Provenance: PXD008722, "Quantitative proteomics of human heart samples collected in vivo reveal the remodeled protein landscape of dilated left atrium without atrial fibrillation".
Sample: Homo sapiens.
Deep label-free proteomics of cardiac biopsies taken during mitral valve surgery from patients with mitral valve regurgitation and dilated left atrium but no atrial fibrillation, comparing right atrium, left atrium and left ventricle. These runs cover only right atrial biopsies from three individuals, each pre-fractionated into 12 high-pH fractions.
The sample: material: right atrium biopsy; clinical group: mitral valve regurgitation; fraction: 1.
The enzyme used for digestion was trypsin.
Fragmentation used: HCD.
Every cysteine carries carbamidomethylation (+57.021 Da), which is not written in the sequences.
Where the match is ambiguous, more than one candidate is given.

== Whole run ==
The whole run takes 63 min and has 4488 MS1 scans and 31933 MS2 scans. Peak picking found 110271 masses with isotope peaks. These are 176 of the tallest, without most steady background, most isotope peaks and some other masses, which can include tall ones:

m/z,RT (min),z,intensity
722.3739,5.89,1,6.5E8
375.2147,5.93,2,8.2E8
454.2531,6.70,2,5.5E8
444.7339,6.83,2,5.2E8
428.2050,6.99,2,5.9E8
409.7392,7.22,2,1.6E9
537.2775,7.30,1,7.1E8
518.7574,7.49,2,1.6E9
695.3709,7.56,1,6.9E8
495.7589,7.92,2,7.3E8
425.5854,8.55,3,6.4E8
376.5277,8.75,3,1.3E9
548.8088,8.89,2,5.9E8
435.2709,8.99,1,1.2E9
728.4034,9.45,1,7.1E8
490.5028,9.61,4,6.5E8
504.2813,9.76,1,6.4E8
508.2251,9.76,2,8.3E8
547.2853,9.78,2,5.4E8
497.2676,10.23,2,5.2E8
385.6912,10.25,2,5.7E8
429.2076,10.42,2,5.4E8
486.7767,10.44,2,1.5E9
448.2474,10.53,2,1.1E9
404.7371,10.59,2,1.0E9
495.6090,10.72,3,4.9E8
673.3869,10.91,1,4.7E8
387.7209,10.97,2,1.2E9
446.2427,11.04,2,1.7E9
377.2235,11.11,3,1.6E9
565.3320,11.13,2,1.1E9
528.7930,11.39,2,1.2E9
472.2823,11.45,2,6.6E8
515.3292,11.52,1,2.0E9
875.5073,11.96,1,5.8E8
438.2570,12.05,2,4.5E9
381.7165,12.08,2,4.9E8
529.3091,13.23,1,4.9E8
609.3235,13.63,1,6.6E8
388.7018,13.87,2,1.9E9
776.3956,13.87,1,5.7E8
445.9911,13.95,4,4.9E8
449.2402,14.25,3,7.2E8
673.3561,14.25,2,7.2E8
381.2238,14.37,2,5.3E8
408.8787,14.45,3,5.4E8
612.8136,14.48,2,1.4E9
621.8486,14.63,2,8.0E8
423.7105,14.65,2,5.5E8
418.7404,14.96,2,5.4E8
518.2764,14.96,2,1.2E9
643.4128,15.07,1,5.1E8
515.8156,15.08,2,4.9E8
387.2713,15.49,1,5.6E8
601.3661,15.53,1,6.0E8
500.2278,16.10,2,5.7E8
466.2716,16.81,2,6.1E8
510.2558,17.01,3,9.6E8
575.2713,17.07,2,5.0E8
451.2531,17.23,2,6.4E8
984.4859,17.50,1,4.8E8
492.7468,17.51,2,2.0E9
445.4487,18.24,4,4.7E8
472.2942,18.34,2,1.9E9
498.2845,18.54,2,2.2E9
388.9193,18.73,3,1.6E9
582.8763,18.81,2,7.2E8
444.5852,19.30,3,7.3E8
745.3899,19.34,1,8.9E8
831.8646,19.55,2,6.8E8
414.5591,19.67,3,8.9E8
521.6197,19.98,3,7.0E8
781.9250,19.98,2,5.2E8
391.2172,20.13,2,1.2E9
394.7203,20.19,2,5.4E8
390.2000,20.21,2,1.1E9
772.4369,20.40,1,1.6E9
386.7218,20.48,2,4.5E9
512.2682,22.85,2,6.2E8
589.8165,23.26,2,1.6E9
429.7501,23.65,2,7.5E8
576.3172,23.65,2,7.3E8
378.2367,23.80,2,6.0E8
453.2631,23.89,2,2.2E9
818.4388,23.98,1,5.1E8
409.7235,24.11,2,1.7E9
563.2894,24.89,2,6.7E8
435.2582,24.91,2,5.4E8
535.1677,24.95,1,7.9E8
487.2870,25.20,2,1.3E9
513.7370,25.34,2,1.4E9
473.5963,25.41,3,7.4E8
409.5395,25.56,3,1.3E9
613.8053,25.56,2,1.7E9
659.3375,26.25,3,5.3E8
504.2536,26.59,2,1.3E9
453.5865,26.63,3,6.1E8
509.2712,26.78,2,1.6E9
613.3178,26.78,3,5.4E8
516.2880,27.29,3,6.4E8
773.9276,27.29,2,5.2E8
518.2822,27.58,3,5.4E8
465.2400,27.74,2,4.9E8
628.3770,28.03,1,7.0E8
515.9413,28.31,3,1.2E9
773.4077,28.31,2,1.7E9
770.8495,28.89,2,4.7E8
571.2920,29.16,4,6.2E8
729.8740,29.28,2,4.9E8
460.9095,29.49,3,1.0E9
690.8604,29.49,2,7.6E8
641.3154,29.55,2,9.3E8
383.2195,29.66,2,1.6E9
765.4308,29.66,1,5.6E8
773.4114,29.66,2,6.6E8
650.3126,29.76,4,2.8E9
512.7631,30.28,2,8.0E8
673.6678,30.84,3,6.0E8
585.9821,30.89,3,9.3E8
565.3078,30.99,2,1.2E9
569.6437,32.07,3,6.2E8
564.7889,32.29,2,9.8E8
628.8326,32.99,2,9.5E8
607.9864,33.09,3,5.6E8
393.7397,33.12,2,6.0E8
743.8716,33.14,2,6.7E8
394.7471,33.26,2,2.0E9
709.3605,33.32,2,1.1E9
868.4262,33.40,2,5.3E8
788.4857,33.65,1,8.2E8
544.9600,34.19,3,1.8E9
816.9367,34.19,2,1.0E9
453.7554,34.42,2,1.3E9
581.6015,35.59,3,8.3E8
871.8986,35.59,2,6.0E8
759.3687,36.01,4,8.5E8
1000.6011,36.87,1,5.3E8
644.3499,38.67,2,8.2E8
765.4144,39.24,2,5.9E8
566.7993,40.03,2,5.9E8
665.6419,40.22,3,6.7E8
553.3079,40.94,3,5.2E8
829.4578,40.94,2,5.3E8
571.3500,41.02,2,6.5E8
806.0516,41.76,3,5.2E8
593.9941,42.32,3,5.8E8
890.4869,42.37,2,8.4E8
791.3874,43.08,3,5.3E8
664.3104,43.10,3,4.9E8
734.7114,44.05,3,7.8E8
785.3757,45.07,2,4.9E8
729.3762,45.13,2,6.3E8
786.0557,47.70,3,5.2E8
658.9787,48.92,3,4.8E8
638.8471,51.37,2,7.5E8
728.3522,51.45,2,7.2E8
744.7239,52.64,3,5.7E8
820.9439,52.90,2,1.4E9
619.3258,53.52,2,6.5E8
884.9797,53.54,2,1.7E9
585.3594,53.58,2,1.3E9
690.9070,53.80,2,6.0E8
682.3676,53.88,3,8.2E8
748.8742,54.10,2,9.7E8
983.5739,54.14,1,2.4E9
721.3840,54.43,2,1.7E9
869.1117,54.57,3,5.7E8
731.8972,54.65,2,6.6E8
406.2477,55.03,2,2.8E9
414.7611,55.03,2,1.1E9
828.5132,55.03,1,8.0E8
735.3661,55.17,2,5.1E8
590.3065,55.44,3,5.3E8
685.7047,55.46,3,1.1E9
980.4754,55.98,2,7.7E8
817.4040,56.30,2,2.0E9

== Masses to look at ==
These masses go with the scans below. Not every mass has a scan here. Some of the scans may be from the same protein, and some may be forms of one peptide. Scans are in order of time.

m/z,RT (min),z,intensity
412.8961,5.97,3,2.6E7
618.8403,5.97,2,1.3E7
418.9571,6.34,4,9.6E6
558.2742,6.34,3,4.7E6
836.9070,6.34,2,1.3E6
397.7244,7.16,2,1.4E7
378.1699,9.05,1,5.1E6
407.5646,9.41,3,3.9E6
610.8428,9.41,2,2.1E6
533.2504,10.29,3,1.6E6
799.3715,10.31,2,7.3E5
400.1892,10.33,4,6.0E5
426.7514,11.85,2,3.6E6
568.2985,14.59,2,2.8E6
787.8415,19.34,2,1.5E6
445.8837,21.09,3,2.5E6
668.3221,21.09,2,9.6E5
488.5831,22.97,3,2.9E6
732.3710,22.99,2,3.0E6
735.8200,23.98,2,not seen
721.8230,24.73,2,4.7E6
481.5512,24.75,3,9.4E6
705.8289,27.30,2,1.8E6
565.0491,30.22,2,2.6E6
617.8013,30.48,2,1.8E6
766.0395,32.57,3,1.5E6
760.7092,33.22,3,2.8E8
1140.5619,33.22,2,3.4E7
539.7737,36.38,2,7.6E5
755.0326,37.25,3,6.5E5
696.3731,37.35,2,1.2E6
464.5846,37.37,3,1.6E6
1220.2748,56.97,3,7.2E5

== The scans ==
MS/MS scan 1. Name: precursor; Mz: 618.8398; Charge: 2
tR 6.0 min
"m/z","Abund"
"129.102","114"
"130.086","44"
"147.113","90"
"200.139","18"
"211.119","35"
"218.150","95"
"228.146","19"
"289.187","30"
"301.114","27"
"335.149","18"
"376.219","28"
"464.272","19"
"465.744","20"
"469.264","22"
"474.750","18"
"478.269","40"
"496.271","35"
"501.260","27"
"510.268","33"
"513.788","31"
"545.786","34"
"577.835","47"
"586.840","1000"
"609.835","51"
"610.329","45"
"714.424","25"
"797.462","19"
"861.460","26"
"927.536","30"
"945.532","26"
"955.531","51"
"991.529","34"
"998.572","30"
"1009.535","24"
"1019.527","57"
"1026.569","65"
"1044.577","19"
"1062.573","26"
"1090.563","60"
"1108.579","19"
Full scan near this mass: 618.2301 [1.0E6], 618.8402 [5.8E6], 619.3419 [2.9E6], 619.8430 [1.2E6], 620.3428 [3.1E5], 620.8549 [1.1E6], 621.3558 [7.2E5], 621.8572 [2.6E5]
Peak assignments: 147.113 -> y1, 218.150 -> y2, 289.187 -> y3, 376.219 -> y4, 1009.535 -> y10, 228.146 -> b2, 714.424 -> b7, 861.460 -> b8, 474.750 -> b9^2, 1019.527 -> b10, 510.268 -> b10^2, 1090.563 -> b11, 545.786 -> b11^2, 129.102 -> y1-18, 130.086 -> y1-17, 200.139 -> y2-18, 945.532 -> y10-64, 991.529 -> y10-18, 211.119 -> b2-17, 797.462 -> b8-64, 465.744 -> b9-18^2, 955.531 -> b10-64, 501.260 -> b10-18^2, 1026.569 -> b11-64, 1062.573 -> a11, 586.840 -> prec-64^2, 609.835 -> prec-18^2, 610.329 -> prec-17^2
Top candidate: ARKLSSAM(ox)SAAK
Certainty: confident

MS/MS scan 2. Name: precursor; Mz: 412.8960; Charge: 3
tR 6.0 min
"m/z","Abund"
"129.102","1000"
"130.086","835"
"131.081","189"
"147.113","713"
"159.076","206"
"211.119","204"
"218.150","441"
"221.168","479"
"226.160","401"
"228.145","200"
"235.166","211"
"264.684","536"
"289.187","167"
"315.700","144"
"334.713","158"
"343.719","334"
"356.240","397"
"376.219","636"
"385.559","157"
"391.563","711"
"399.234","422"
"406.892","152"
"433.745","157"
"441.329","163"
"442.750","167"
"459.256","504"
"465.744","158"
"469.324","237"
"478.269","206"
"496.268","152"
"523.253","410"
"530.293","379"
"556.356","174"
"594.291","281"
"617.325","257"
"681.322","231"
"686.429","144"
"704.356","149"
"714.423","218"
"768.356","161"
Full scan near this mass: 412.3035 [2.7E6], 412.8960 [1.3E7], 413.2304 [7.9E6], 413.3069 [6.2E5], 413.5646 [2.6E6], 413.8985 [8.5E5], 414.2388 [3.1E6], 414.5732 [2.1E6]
Same neutral mass as scan 1, in a different charge state and at about the same time. Shared peaks include that scan's b2, b7, y1, y2, y3 and y4.
Peak assignments: 147.113 -> y1, 218.150 -> y2, 289.187 -> y3, 376.219 -> y4, 523.253 -> y5, 594.291 -> y6, 681.322 -> y7, 768.356 -> y8, 228.145 -> b2, 356.240 -> b3, 469.324 -> b4, 235.166 -> b4^2, 556.356 -> b5, 714.423 -> b7, 129.102 -> y1-18, 130.086 -> y1-17, 459.256 -> y5-64, 530.293 -> y6-64, 617.325 -> y7-64, 704.356 -> y8-64, 496.268 -> y10-18^2, 211.119 -> b2-17, 226.160 -> b4-18^2, 465.744 -> b9-18^2, 441.329 -> a4, 686.429 -> a7, 391.563 -> prec-64^3, 406.892 -> prec-18^3, 131.081 -> SA-28 internal, 159.076 -> SA internal
Top candidate: ARKLSSAM(ox)SAAK
Certainty: confident

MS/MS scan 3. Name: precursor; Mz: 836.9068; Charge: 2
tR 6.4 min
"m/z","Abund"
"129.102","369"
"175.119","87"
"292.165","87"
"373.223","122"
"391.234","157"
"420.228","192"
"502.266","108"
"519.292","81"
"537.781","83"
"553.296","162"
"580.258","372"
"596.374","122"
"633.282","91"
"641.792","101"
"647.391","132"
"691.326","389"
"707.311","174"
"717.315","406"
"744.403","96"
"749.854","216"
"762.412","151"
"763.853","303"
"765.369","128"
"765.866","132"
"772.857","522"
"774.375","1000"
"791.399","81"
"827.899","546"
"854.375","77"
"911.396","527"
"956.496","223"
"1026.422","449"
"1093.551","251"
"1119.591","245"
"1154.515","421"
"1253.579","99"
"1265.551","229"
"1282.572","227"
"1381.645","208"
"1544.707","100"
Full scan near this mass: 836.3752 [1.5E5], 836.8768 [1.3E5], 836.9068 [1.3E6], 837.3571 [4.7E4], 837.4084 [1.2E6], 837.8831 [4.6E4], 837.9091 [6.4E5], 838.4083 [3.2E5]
Peak assignments: 420.228 -> y3, 580.258 -> y4, 717.315 -> y5, 854.375 -> y6, 911.396 -> y7, 1026.422 -> y8, 1154.515 -> y9, 1282.572 -> y10, 641.792 -> y10^2, 1381.645 -> y11, 691.326 -> y11^2, 1544.707 -> y12, 772.857 -> y12^2, 292.165 -> b2, 391.234 -> b3, 519.292 -> b4, 647.391 -> b5, 762.412 -> b6, 956.496 -> b8, 1093.551 -> b9, 1253.579 -> b10, 707.311 -> b11^2, 763.853 -> b12^2, 129.102 -> y1-18, 1265.551 -> y10-17, 633.282 -> y10-17^2, 373.223 -> b3-18, 502.266 -> b4-17, 744.403 -> b6-18, 827.899 -> prec-18^2
Top candidate: KYVQKDGHHCCLK
Certainty: confident

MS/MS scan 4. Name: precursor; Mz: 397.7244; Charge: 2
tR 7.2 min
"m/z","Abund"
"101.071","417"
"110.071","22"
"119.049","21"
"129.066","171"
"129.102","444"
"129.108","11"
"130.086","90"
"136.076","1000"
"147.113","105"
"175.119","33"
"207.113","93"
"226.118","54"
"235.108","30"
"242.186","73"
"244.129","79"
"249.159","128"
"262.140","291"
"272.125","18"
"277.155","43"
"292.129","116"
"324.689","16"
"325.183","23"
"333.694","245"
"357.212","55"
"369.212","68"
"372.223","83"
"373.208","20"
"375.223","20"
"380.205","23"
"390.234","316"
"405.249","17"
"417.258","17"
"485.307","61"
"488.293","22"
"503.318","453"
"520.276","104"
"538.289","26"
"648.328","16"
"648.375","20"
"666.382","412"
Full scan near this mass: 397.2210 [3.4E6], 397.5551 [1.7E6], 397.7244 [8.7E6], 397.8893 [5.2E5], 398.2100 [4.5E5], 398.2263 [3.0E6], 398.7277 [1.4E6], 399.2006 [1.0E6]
Peak assignments: 147.113 -> y1, 262.140 -> y2, 390.234 -> y3, 503.318 -> y4, 666.382 -> y5, 333.694 -> y5^2, 369.212 -> y6^2, 129.066 -> b2, 292.129 -> b3, 648.328 -> b6, 129.102 -> y1-18, 130.086 -> y1-17, 244.129 -> y2-18, 372.223 -> y3-18, 373.208 -> y3-17, 485.307 -> y4-18, 648.375 -> y5-18, 324.689 -> y5-18^2, 325.183 -> y5-17^2, 101.071 -> a2, 207.113 -> AY-28 internal, 235.108 -> AY internal, 242.186 -> LK internal, 249.159 -> YL-28 internal, 277.155 -> YL internal, 357.212 -> LKD internal, 405.249 -> YLK internal, 520.276 -> YLKD internal, 136.076 -> immonium Y
Top candidate: GAYLKDK
Certainty: confident

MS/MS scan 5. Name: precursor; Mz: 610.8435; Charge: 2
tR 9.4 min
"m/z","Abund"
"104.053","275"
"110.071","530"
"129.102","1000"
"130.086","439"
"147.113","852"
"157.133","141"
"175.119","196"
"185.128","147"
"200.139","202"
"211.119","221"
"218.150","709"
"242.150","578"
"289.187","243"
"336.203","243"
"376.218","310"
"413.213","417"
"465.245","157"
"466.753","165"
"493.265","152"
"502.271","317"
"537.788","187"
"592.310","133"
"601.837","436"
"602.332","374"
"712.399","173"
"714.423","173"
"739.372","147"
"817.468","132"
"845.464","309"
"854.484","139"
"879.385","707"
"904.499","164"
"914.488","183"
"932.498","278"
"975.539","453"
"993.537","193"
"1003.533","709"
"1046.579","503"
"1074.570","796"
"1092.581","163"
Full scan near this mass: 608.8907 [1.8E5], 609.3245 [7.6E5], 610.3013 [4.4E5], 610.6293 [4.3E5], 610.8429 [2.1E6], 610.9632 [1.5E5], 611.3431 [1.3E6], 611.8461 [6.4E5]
Against scan 1, this peptide measures about 15.99 Da lighter. The peaks in common include scan 1's b7, y1, y2, y3 and y4. Moved by the same mass, divided by the ion's charge: scan 1's b8 to 845.464, b9^2 to 466.753, b10 to 1003.533, b10^2 to 502.271, b11 to 1074.570.
Peak assignments: 147.113 -> y1, 218.150 -> y2, 289.187 -> y3, 376.218 -> y4, 993.537 -> y10, 714.423 -> b7, 845.464 -> b8, 932.498 -> b9, 466.753 -> b9^2, 1003.533 -> b10, 502.271 -> b10^2, 1074.570 -> b11, 537.788 -> b11^2, 129.102 -> y1-18, 130.086 -> y1-17, 200.139 -> y2-18, 211.119 -> b2-17, 914.488 -> b9-18, 493.265 -> b10-18^2, 817.468 -> a8, 904.499 -> a9, 975.539 -> a10, 1046.579 -> a11, 601.837 -> prec-18^2, 602.332 -> prec-17^2, 104.053 -> immonium M
Top candidate: ARKLSSAMSAAK
Certainty: confident

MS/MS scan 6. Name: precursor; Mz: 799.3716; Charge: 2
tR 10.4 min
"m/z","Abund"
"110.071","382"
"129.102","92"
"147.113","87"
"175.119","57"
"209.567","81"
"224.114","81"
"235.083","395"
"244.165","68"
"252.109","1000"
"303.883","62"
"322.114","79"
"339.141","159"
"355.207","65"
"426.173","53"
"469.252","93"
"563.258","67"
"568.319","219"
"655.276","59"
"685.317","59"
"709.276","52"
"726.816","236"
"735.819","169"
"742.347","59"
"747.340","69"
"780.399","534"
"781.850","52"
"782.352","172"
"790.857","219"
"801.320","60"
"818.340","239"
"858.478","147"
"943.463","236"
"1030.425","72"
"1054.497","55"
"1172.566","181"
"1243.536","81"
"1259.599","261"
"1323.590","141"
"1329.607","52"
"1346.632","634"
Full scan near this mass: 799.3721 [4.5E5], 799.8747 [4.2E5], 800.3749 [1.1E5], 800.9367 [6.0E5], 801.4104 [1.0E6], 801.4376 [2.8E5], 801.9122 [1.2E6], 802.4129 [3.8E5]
Peak assignments: 147.113 -> y1, 355.207 -> y3, 469.252 -> y4, 568.319 -> y5, 780.399 -> y7, 943.463 -> y8, 1172.566 -> y10, 1259.599 -> y11, 1346.632 -> y12, 742.347 -> y13^2, 252.109 -> b2, 339.141 -> b3, 426.173 -> b4, 655.276 -> b6, 818.340 -> b7, 1030.425 -> b9, 1243.536 -> b11, 129.102 -> y1-18, 1054.497 -> y9-17, 1329.607 -> y12-17, 235.083 -> b2-17, 322.114 -> b3-17, 801.320 -> b7-17, 224.114 -> a2, 790.857 -> prec-17^2, 563.258 -> PDVNH internal, 110.071 -> immonium H
Top candidate: NHSSTQYPDVNHAK
Certainty: confident

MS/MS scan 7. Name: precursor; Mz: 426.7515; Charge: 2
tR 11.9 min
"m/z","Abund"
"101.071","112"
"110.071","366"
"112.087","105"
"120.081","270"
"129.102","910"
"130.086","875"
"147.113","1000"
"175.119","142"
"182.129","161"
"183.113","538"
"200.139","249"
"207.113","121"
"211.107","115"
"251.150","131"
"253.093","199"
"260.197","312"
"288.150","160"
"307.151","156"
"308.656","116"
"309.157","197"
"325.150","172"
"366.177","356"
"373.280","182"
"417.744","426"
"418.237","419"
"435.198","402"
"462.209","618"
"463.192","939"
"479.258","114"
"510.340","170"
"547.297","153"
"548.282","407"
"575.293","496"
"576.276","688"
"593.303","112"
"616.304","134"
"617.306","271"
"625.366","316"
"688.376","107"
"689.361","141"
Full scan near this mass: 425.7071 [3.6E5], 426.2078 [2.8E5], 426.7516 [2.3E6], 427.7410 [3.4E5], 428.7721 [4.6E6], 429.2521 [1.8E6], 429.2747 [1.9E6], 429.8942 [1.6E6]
Peak assignments: 147.113 -> y1, 260.197 -> y2, 373.280 -> y3, 510.340 -> y4, 625.366 -> y5, 593.303 -> b5, 129.102 -> y1-18, 130.086 -> y1-17, 211.107 -> b2-17, 325.150 -> b3-18, 462.209 -> b4-18, 463.192 -> b4-17, 575.293 -> b5-18, 576.276 -> b5-17, 288.150 -> b5-18^2, 688.376 -> b6-18, 689.361 -> b6-17, 101.071 -> a1, 200.139 -> a2, 417.744 -> prec-18^2, 418.237 -> prec-17^2, 251.150 -> HL internal, 253.093 -> DH internal, 366.177 -> DHL internal, 479.258 -> DHLI internal, 110.071 -> immonium H
Top candidate: QVDHLIK
Certainty: confident

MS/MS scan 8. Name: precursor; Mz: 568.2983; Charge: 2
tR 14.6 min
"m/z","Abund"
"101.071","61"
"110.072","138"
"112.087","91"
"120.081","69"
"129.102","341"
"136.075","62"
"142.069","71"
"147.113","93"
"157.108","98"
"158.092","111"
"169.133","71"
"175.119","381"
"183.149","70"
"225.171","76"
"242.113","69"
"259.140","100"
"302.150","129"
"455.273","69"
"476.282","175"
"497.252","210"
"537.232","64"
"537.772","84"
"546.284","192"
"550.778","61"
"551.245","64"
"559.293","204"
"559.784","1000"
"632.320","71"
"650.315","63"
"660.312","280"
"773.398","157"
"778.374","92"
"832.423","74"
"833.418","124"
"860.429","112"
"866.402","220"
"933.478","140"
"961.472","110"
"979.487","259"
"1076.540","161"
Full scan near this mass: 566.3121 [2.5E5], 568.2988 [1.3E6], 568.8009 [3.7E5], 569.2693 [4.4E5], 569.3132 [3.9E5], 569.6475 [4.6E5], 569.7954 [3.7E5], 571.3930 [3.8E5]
Peak assignments: 175.119 -> y1, 476.282 -> y4, 866.402 -> y7, 979.487 -> y8, 660.312 -> b5, 773.398 -> b6, 860.429 -> b7, 961.472 -> b8, 157.108 -> y1-18, 158.092 -> y1-17, 259.140 -> y2-17, 632.320 -> a5, 933.478 -> a8, 559.293 -> prec-18^2, 559.784 -> prec-17^2, 112.087 -> immonium R-17
Top candidate: RLTCEISTR
Certainty: confident

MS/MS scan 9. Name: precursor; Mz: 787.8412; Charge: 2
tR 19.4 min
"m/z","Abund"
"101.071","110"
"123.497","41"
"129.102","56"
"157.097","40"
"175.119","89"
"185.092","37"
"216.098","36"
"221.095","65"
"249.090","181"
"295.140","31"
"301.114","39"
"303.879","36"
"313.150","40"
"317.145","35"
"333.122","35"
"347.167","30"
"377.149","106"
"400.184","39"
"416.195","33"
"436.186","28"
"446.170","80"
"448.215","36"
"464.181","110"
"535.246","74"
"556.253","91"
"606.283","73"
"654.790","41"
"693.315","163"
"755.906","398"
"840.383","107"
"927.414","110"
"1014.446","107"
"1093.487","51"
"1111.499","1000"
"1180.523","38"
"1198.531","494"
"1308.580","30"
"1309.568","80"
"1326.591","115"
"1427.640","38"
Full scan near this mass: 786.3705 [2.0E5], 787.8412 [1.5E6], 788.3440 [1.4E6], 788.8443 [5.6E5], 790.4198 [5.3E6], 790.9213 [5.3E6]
Peak assignments: 175.119 -> y1, 347.167 -> y3, 448.215 -> y4, 535.246 -> y5, 606.283 -> y6, 693.315 -> y7, 840.383 -> y8, 927.414 -> y9, 1014.446 -> y10, 1111.499 -> y11, 556.253 -> y11^2, 1198.531 -> y12, 1326.591 -> y13, 1427.640 -> y14, 249.090 -> b2, 377.149 -> b3, 464.181 -> b4, 1093.487 -> y11-18, 1180.523 -> y12-18, 1308.580 -> y13-18, 1309.568 -> y13-17, 654.790 -> y13-18^2, 185.092 -> b2-64, 313.150 -> b3-64, 400.184 -> b4-64, 446.170 -> b4-18, 221.095 -> a2, 436.186 -> a4, 216.098 -> QS internal, 317.145 -> TQS internal, 101.071 -> immonium Q
Top candidate: M(ox)TQSPSSFSASTGDR
Certainty: confident

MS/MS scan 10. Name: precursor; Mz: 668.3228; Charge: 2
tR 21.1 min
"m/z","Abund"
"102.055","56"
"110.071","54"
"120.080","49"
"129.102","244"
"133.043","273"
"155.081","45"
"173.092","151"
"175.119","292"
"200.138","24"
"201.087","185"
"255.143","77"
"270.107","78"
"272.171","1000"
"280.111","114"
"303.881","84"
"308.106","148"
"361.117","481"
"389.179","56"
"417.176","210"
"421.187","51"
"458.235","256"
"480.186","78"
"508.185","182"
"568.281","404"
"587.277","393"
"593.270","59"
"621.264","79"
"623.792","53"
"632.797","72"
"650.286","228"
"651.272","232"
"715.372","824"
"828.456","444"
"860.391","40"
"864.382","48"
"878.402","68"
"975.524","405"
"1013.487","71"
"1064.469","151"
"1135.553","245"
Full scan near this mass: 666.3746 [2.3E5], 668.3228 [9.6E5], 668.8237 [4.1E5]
Peak assignments: 175.119 -> y1, 272.171 -> y2, 458.235 -> y4, 587.277 -> y5, 715.372 -> y6, 828.456 -> y7, 975.524 -> y8, 1135.553 -> y9, 568.281 -> y9^2, 632.797 -> y10^2, 201.087 -> b2, 361.117 -> b3, 508.185 -> b4, 621.264 -> b5, 878.402 -> b7, 1064.469 -> b9, 255.143 -> y2-17, 623.792 -> y10-18^2, 860.391 -> b7-18, 173.092 -> a2, 480.186 -> a4, 593.270 -> a5, 280.111 -> CF-28 internal, 308.106 -> CF internal, 421.187 -> CFI internal, 102.055 -> immonium E, 120.080 -> immonium F, 133.043 -> immonium C(cam)
Top candidate: AECFIKEGEPR
Certainty: confident

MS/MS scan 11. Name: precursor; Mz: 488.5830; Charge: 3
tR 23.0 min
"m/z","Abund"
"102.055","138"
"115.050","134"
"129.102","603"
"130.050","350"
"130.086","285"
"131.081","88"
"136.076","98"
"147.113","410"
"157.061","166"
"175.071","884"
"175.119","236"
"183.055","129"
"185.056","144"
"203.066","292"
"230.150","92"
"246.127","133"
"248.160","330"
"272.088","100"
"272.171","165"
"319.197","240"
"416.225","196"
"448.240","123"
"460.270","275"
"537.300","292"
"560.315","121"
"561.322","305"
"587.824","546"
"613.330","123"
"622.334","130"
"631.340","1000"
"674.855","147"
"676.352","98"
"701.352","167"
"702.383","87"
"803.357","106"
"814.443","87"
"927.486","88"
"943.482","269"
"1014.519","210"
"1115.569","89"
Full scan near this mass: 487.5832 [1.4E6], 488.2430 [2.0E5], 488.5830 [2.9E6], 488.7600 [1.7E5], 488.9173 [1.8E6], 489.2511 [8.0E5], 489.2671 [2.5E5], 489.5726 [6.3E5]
Peak assignments: 147.113 -> y1, 248.160 -> y2, 319.197 -> y3, 448.240 -> y4, 561.322 -> y5, 676.352 -> y6, 537.300 -> y9^2, 587.824 -> y10^2, 631.340 -> y11^2, 674.855 -> y12^2, 203.066 -> b2, 129.102 -> y1-18, 130.086 -> y1-17, 230.150 -> y2-18, 622.334 -> y11-18^2, 185.056 -> b2-18, 272.088 -> b3-18, 175.071 -> a2, 102.055 -> immonium E
Top candidate: DSSTQRLDLEATK
Certainty: confident

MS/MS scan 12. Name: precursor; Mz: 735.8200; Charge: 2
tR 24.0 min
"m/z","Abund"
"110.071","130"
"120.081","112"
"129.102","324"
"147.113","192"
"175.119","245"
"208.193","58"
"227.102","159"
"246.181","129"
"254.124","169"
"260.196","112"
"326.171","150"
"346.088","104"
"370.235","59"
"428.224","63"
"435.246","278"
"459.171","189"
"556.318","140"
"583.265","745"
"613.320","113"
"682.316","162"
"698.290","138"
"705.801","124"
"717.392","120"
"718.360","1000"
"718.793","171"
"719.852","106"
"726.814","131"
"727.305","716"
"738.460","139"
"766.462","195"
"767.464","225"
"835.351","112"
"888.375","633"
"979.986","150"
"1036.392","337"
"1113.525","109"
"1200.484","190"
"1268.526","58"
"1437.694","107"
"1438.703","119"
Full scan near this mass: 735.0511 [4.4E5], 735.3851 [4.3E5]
Peak assignments: 175.119 -> y1, 583.265 -> y4, 698.290 -> y5, 835.351 -> y6, 1200.484 -> y8, 888.375 -> b6, 1036.392 -> y7-17, 254.124 -> b2-17, 726.814 -> prec-18^2, 727.305 -> prec-17^2, 110.071 -> immonium H, 120.081 -> immonium F
Top candidate: NRFW(diox)HDTCFR
Certainty: probable

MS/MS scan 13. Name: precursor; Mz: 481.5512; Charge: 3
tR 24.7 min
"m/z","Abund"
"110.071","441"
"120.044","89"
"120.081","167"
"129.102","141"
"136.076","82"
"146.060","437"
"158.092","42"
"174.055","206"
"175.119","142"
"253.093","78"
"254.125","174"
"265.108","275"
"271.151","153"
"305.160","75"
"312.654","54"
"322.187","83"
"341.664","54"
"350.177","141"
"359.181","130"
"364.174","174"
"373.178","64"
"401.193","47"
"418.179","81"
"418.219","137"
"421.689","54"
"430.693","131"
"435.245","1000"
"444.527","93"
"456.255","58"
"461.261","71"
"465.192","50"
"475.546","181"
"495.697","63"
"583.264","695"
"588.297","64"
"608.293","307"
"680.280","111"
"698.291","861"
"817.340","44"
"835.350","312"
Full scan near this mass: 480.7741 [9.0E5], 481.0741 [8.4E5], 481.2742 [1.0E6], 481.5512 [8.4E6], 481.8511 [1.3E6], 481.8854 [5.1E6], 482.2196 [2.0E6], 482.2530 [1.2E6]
Compared with scan 12, this peptide measures about 27.99 Da lighter. Shared peaks include that scan's y1, y4, y5 and y6.
Peak assignments: 175.119 -> y1, 322.187 -> y2, 583.264 -> y4, 698.291 -> y5, 835.350 -> y6, 418.179 -> y6^2, 271.151 -> b2, 418.219 -> b3, 608.293 -> b4, 373.178 -> b5^2, 430.693 -> b6^2, 158.092 -> y1-17, 305.160 -> y2-17, 465.192 -> y3-17, 680.280 -> y5-18, 817.340 -> y6-18, 254.125 -> b2-17, 401.193 -> b3-17, 364.174 -> b5-18^2, 421.689 -> b6-18^2, 475.546 -> prec-18^3, 253.093 -> HD internal, 110.071 -> immonium H, 120.081 -> immonium F
Top candidate: NRFW(kyn)HDTCFR
Certainty: probable

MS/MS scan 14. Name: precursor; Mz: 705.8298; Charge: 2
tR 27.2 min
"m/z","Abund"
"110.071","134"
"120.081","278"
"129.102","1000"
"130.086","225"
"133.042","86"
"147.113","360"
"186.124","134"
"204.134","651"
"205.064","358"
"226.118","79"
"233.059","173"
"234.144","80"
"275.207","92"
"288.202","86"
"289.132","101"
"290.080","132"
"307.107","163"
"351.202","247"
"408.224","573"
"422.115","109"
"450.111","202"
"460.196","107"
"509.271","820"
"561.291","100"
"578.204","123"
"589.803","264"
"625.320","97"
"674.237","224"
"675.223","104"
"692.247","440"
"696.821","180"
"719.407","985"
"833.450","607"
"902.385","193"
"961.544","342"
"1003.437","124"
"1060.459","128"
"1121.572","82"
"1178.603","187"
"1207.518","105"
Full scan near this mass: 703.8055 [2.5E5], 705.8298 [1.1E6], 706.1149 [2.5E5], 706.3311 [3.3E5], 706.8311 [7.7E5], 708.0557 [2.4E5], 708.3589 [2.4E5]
Peak assignments: -
Top candidate: unidentified

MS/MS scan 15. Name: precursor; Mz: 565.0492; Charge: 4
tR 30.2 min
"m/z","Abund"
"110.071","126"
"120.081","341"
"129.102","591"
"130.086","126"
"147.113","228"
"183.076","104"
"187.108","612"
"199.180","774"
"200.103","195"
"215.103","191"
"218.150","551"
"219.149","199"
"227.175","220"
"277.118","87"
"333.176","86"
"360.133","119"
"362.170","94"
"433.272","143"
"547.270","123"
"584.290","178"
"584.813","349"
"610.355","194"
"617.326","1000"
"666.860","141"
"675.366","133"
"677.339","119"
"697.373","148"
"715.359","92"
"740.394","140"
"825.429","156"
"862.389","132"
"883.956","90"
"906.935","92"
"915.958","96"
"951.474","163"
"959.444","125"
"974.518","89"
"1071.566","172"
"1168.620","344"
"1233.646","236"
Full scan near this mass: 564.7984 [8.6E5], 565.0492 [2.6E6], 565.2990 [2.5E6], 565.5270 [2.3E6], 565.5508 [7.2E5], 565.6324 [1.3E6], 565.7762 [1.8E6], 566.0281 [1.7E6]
Peak assignments: 147.113 -> y1, 218.150 -> y2, 333.176 -> y3, 547.270 -> y5, 675.366 -> y6, 974.518 -> y9, 1071.566 -> y10, 1168.620 -> y11, 584.813 -> y11^2, 915.958 -> y16^2, 677.339 -> y18^3, 227.175 -> b2, 129.102 -> y1-18, 130.086 -> y1-17, 883.956 -> y16-64^2, 199.180 -> a2, 360.133 -> AQC internal
Top candidate: IIAQCLNKM(ox)PPGEIKVDDAK selected as M+1
Certainty: confident

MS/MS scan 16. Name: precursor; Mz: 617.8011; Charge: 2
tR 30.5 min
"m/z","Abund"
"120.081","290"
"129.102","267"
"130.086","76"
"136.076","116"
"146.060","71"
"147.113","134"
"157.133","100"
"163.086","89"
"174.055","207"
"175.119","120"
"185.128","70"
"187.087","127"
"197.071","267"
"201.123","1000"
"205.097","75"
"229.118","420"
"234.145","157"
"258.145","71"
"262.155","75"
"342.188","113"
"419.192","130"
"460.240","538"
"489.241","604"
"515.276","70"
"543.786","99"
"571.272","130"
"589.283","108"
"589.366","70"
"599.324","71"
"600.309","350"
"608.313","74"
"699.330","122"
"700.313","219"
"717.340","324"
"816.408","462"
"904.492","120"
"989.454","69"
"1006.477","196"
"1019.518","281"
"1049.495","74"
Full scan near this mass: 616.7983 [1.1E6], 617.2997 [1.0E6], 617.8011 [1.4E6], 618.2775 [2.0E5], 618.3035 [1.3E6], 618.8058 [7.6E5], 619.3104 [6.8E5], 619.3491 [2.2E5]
Peak assignments: 147.113 -> y1, 234.145 -> y2, 460.240 -> y4, 589.283 -> y5, 717.340 -> y6, 816.408 -> y7, 1006.477 -> y8, 229.118 -> b2, 419.192 -> b3, 129.102 -> y1-18, 130.086 -> y1-17, 571.272 -> y5-18, 699.330 -> y6-18, 700.313 -> y6-17, 989.454 -> y8-17, 201.123 -> a2
Top candidate: DIW(kyn)VQEPESK
Certainty: probable

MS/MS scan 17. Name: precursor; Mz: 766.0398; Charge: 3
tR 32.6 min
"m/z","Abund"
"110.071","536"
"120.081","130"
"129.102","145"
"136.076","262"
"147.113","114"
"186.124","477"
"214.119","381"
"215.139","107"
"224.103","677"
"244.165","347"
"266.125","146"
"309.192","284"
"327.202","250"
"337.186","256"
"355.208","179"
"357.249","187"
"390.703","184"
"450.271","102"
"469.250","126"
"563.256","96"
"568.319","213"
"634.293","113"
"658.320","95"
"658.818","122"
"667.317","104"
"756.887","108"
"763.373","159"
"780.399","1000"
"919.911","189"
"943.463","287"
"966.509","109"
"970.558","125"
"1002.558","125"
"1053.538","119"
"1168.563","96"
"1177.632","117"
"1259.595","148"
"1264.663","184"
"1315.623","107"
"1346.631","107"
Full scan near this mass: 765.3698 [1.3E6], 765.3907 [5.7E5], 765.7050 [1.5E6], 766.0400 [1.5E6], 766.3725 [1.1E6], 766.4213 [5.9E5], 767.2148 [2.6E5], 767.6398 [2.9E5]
Against scan 6, the neutral mass is about 698.37 Da heavier. The peaks in common include that scan's y1, y3, y4, y5, y7, y8, y11 and y12.
Peak assignments: 147.113 -> y1, 355.208 -> y3, 469.250 -> y4, 568.319 -> y5, 780.399 -> y7, 390.703 -> y7^2, 943.463 -> y8, 1259.595 -> y11, 1346.631 -> y12, 214.119 -> b2, 327.202 -> b3, 129.102 -> y1-18, 763.373 -> y7-17, 919.911 -> y16-18^2, 309.192 -> b3-18, 186.124 -> a2, 563.256 -> PDVNH internal, 634.293 -> PDVNHA internal, 110.071 -> immonium H, 136.076 -> immonium Y
Top candidate: NVIIW(ox)GNHSSTQYPDVNHAK
Certainty: likely

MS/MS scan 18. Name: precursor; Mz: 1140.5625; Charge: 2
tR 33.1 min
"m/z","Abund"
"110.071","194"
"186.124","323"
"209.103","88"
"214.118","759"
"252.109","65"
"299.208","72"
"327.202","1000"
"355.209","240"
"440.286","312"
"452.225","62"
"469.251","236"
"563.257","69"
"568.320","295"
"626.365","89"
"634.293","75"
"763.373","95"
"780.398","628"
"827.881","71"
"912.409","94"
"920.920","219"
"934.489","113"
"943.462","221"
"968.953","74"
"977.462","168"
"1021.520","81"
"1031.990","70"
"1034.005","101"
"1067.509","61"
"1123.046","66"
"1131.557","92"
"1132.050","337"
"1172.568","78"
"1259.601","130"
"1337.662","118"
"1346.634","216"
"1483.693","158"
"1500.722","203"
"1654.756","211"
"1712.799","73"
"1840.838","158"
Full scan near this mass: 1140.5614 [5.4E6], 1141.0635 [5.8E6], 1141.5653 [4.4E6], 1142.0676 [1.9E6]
Compared with scan 6, this peptide measures about 682.38 Da heavier. Shared peaks include scan 6's y3, y4, y5, y7, y8, y10, y11 and y12. Shifted by that mass: that scan's b2 to 934.489 (b8 here), b3 to 1021.520 (b9 here), b6 to 1337.662 (b12 here), b7 to 1500.722 (b13 here), b9 to 1712.799 (b15 here).
Peak assignments: 355.209 -> y3, 469.251 -> y4, 568.320 -> y5, 780.398 -> y7, 943.462 -> y8, 1172.568 -> y10, 1259.601 -> y11, 1346.634 -> y12, 1483.693 -> y13, 1654.756 -> y15, 827.881 -> y15^2, 1840.838 -> y16, 920.920 -> y16^2, 977.462 -> y17^2, 1034.005 -> y18^2, 214.118 -> b2, 327.202 -> b3, 440.286 -> b4, 626.365 -> b5, 934.489 -> b8, 1021.520 -> b9, 1337.662 -> b12, 1500.722 -> b13, 1712.799 -> b15, 1031.990 -> b18^2, 1067.509 -> b19^2, 452.225 -> y4-17, 763.373 -> y7-17, 912.409 -> y16-17^2, 968.953 -> y17-17^2, 186.124 -> a2, 299.208 -> a3, 1131.557 -> prec-18^2, 1132.050 -> prec-17^2, 209.103 -> HA internal, 252.109 -> NH internal, 563.257 -> PDVNH internal, 634.293 -> PDVNHA internal, 110.071 -> immonium H
Top candidate: NVIIWGNHSSTQYPDVNHAK
Certainty: confident

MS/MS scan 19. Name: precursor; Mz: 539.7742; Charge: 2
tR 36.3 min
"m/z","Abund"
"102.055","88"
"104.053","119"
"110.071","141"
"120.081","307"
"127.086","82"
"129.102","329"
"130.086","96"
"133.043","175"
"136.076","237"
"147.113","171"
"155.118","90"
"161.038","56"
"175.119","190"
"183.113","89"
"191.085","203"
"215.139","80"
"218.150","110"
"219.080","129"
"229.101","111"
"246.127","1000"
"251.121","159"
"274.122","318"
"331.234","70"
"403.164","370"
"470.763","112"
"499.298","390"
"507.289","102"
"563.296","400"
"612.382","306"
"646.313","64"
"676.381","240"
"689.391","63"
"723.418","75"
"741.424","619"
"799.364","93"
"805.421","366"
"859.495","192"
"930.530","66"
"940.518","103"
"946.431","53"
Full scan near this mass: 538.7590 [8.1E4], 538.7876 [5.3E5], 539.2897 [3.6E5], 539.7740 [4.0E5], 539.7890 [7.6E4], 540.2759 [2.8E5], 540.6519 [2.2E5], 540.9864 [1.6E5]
Peak assignments: 175.119 -> y1, 563.296 -> y5, 676.381 -> y6, 805.421 -> y7, 274.122 -> b2, 403.164 -> b3, 499.298 -> y5-64, 612.382 -> y6-64, 741.424 -> y7-64, 133.043 -> a1, 246.127 -> a2, 102.055 -> immonium E, 104.053 -> immonium M
Top candidate: CLEIGALM(ox)R
Certainty: confident

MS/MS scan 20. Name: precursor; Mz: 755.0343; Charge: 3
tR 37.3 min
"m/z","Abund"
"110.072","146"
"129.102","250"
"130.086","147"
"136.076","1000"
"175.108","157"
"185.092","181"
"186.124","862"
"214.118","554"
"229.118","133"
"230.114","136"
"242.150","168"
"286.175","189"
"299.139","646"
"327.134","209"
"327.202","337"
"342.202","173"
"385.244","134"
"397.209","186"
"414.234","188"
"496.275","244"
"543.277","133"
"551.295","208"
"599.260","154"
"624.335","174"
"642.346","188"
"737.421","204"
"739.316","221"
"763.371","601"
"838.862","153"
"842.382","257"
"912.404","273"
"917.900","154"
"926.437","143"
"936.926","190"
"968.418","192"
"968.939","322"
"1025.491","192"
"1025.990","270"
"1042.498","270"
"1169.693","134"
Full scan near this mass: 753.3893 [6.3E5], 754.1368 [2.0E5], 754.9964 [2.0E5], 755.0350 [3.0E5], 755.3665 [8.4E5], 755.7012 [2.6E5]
Peak assignments: 551.295 -> y5, 763.371 -> y7, 926.437 -> y8, 912.404 -> y16^2, 968.939 -> y17^2, 1025.491 -> y18^2, 214.118 -> b2, 327.202 -> b3, 129.102 -> y1-18, 130.086 -> y1-17, 186.124 -> a2, 230.114 -> TQ internal, 110.072 -> immonium H, 136.076 -> immonium Y, 1025.990 -> y18^2 M+1
Top candidate: NVIIWGNHSSTQYPDVN(-nh3)HAK
Certainty: unlikely

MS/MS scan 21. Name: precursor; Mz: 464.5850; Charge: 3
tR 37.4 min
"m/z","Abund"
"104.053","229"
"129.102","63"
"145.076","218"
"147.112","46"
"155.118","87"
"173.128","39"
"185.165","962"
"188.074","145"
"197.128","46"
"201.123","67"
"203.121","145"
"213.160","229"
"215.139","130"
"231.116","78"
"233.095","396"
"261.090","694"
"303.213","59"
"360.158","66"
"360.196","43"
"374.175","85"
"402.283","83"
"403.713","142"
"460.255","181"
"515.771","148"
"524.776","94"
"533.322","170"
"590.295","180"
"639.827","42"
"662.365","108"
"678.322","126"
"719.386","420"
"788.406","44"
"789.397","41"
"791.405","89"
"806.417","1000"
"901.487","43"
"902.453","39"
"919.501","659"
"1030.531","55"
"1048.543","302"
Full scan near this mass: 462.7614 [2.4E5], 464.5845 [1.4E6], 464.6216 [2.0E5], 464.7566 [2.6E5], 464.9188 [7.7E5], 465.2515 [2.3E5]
Peak assignments: 147.112 -> y1, 303.213 -> y2, 402.283 -> y3, 533.322 -> y4, 662.365 -> y5, 719.386 -> y6, 360.196 -> y6^2, 806.417 -> y7, 403.713 -> y7^2, 919.501 -> y8, 460.255 -> y8^2, 1048.543 -> y9, 524.776 -> y9^2, 590.295 -> y10^2, 639.827 -> y11^2, 213.160 -> b2, 129.102 -> y1-18, 788.406 -> y7-18, 789.397 -> y7-17, 901.487 -> y8-18, 1030.531 -> y9-18, 515.771 -> y9-18^2, 185.165 -> a2, 173.128 -> LS-28 internal, 201.123 -> LS internal, 203.121 -> VM-28 internal, 231.116 -> VM internal, 233.095 -> ME-28 internal, 261.090 -> ME internal, 360.158 -> VME internal, 374.175 -> MEL internal, 104.053 -> immonium M
Top candidate: LVMELSGEMVRK
Certainty: confident

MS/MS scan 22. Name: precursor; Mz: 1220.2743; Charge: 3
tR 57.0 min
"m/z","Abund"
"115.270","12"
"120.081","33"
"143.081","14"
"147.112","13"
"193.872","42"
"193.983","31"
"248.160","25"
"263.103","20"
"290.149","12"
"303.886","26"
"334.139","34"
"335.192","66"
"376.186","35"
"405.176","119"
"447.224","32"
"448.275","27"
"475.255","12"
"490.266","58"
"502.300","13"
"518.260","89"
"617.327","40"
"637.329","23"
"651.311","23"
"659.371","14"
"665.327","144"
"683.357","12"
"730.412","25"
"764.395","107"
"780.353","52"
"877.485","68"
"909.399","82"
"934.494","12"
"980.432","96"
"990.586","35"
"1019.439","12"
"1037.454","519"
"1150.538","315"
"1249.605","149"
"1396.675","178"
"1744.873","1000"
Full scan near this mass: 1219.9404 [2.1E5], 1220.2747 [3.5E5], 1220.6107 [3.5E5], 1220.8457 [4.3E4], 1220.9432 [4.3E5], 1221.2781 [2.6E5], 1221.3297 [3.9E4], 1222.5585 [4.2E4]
Peak assignments: 147.112 -> y1, 248.160 -> y2, 335.192 -> y3, 448.275 -> y4, 665.327 -> y6, 780.353 -> y7, 909.399 -> y8, 980.432 -> y9, 1037.454 -> y10, 1150.538 -> y11, 1249.605 -> y12, 1396.675 -> y13, 143.081 -> b2, 1019.439 -> y10-18, 263.103 -> FD internal, 290.149 -> AAF internal, 334.139 -> AFD internal, 376.186 -> FDI internal, 405.176 -> AAFD internal, 447.224 -> AFDI internal, 475.255 -> DIFV internal, 120.081 -> immonium F
Top candidate: AAVEQLTEEQKNEFKAAFDIFVLGAEDGCISTK
Certainty: probable

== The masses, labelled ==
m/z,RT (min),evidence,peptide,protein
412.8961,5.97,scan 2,ARKLSSAM(ox)SAAK,MDH1
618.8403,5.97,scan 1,ARKLSSAM(ox)SAAK,MDH1
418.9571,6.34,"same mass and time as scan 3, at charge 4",KYVQKDGHHCCLK,FHL1 (or a close relative)
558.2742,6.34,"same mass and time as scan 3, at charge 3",KYVQKDGHHCCLK,FHL1 (or a close relative)
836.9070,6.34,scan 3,KYVQKDGHHCCLK,FHL1 (or a close relative)
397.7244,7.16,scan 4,GAYLKDK,TBRG4
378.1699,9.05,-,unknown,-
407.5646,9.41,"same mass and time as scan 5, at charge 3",ARKLSSAMSAAK,MDH1
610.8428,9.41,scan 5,ARKLSSAMSAAK,MDH1
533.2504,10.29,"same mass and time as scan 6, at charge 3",NHSSTQYPDVNHAK,MDH1
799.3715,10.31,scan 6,NHSSTQYPDVNHAK,MDH1
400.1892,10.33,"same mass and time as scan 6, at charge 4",NHSSTQYPDVNHAK,MDH1
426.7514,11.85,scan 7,QVDHLIK,TBRG4
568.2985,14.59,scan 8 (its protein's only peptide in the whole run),RLTCEISTR,FAM118B (rests on one peptide)
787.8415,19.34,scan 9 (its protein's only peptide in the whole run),M(ox)TQSPSSFSASTGDR,IGKV1-8 (rests on one peptide)
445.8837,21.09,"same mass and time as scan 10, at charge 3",AECFIKEGEPR,DNAJC3
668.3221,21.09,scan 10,AECFIKEGEPR,DNAJC3
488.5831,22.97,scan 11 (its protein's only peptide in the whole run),DSSTQRLDLEATK,MYOC (rests on one peptide)
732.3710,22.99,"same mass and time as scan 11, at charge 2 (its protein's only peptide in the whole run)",DSSTQRLDLEATK,MYOC (rests on one peptide)
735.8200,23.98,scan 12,NRFW(diox)HDTCFR,FHL1 (or a close relative)
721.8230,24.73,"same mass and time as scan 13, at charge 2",NRFW(kyn)HDTCFR,FHL1 (or a close relative)
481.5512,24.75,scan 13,NRFW(kyn)HDTCFR,FHL1 (or a close relative)
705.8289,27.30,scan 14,unknown,-
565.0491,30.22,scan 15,IIAQCLNKM(ox)PPGEIKVDDAK selected as M+1,NDUFS2
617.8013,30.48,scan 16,DIW(kyn)VQEPESK,MAOA
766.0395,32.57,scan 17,NVIIW(ox)GNHSSTQYPDVNHAK (uncertain),"MDH1, if the peptide is right"
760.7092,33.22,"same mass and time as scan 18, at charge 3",NVIIWGNHSSTQYPDVNHAK,MDH1
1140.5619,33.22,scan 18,NVIIWGNHSSTQYPDVNHAK,MDH1
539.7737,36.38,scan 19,CLEIGALM(ox)R,TRIOBP
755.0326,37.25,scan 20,NVIIWGNHSSTQYPDVN(-nh3)HAK (only a guess),"MDH1, if the peptide is right"
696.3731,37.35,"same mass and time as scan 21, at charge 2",LVMELSGEMVRK,NDUFS2
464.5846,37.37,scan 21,LVMELSGEMVRK,NDUFS2
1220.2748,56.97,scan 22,AAVEQLTEEQKNEFKAAFDIFVLGAEDGCISTK,TNNC1

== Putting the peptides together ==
- Scans 1, 2, 5, 6 and 18: 3 peptides of Malate dehydrogenase, cytoplasmic (MDH1, P40925). These scans cover residues 180-199 and 237-248 of its 334 residues. Scans 17 and 20 may belong here too.
- Scans 3, 12 and 13: 2 peptides of Isoform 1 of Four and a half LIM domains protein 1 (FHL1, Q13642-1). These scans cover residues 18-30 and 58-67 of its 280 residues. Each could also come from a close relative.
- Scans 4 and 7: 2 peptides of FAST kinase domain-containing protein 4 (TBRG4, Q969Z0). These scans cover residues 71-77 and 614-620 of its 631 residues.
- Scans 15 and 21: 2 peptides of NADH dehydrogenase [ubiquinone] iron-sulfur protein 2, mitochondrial (NDUFS2, O75306). These scans cover residues 97-108 and 343-362 of its 463 residues.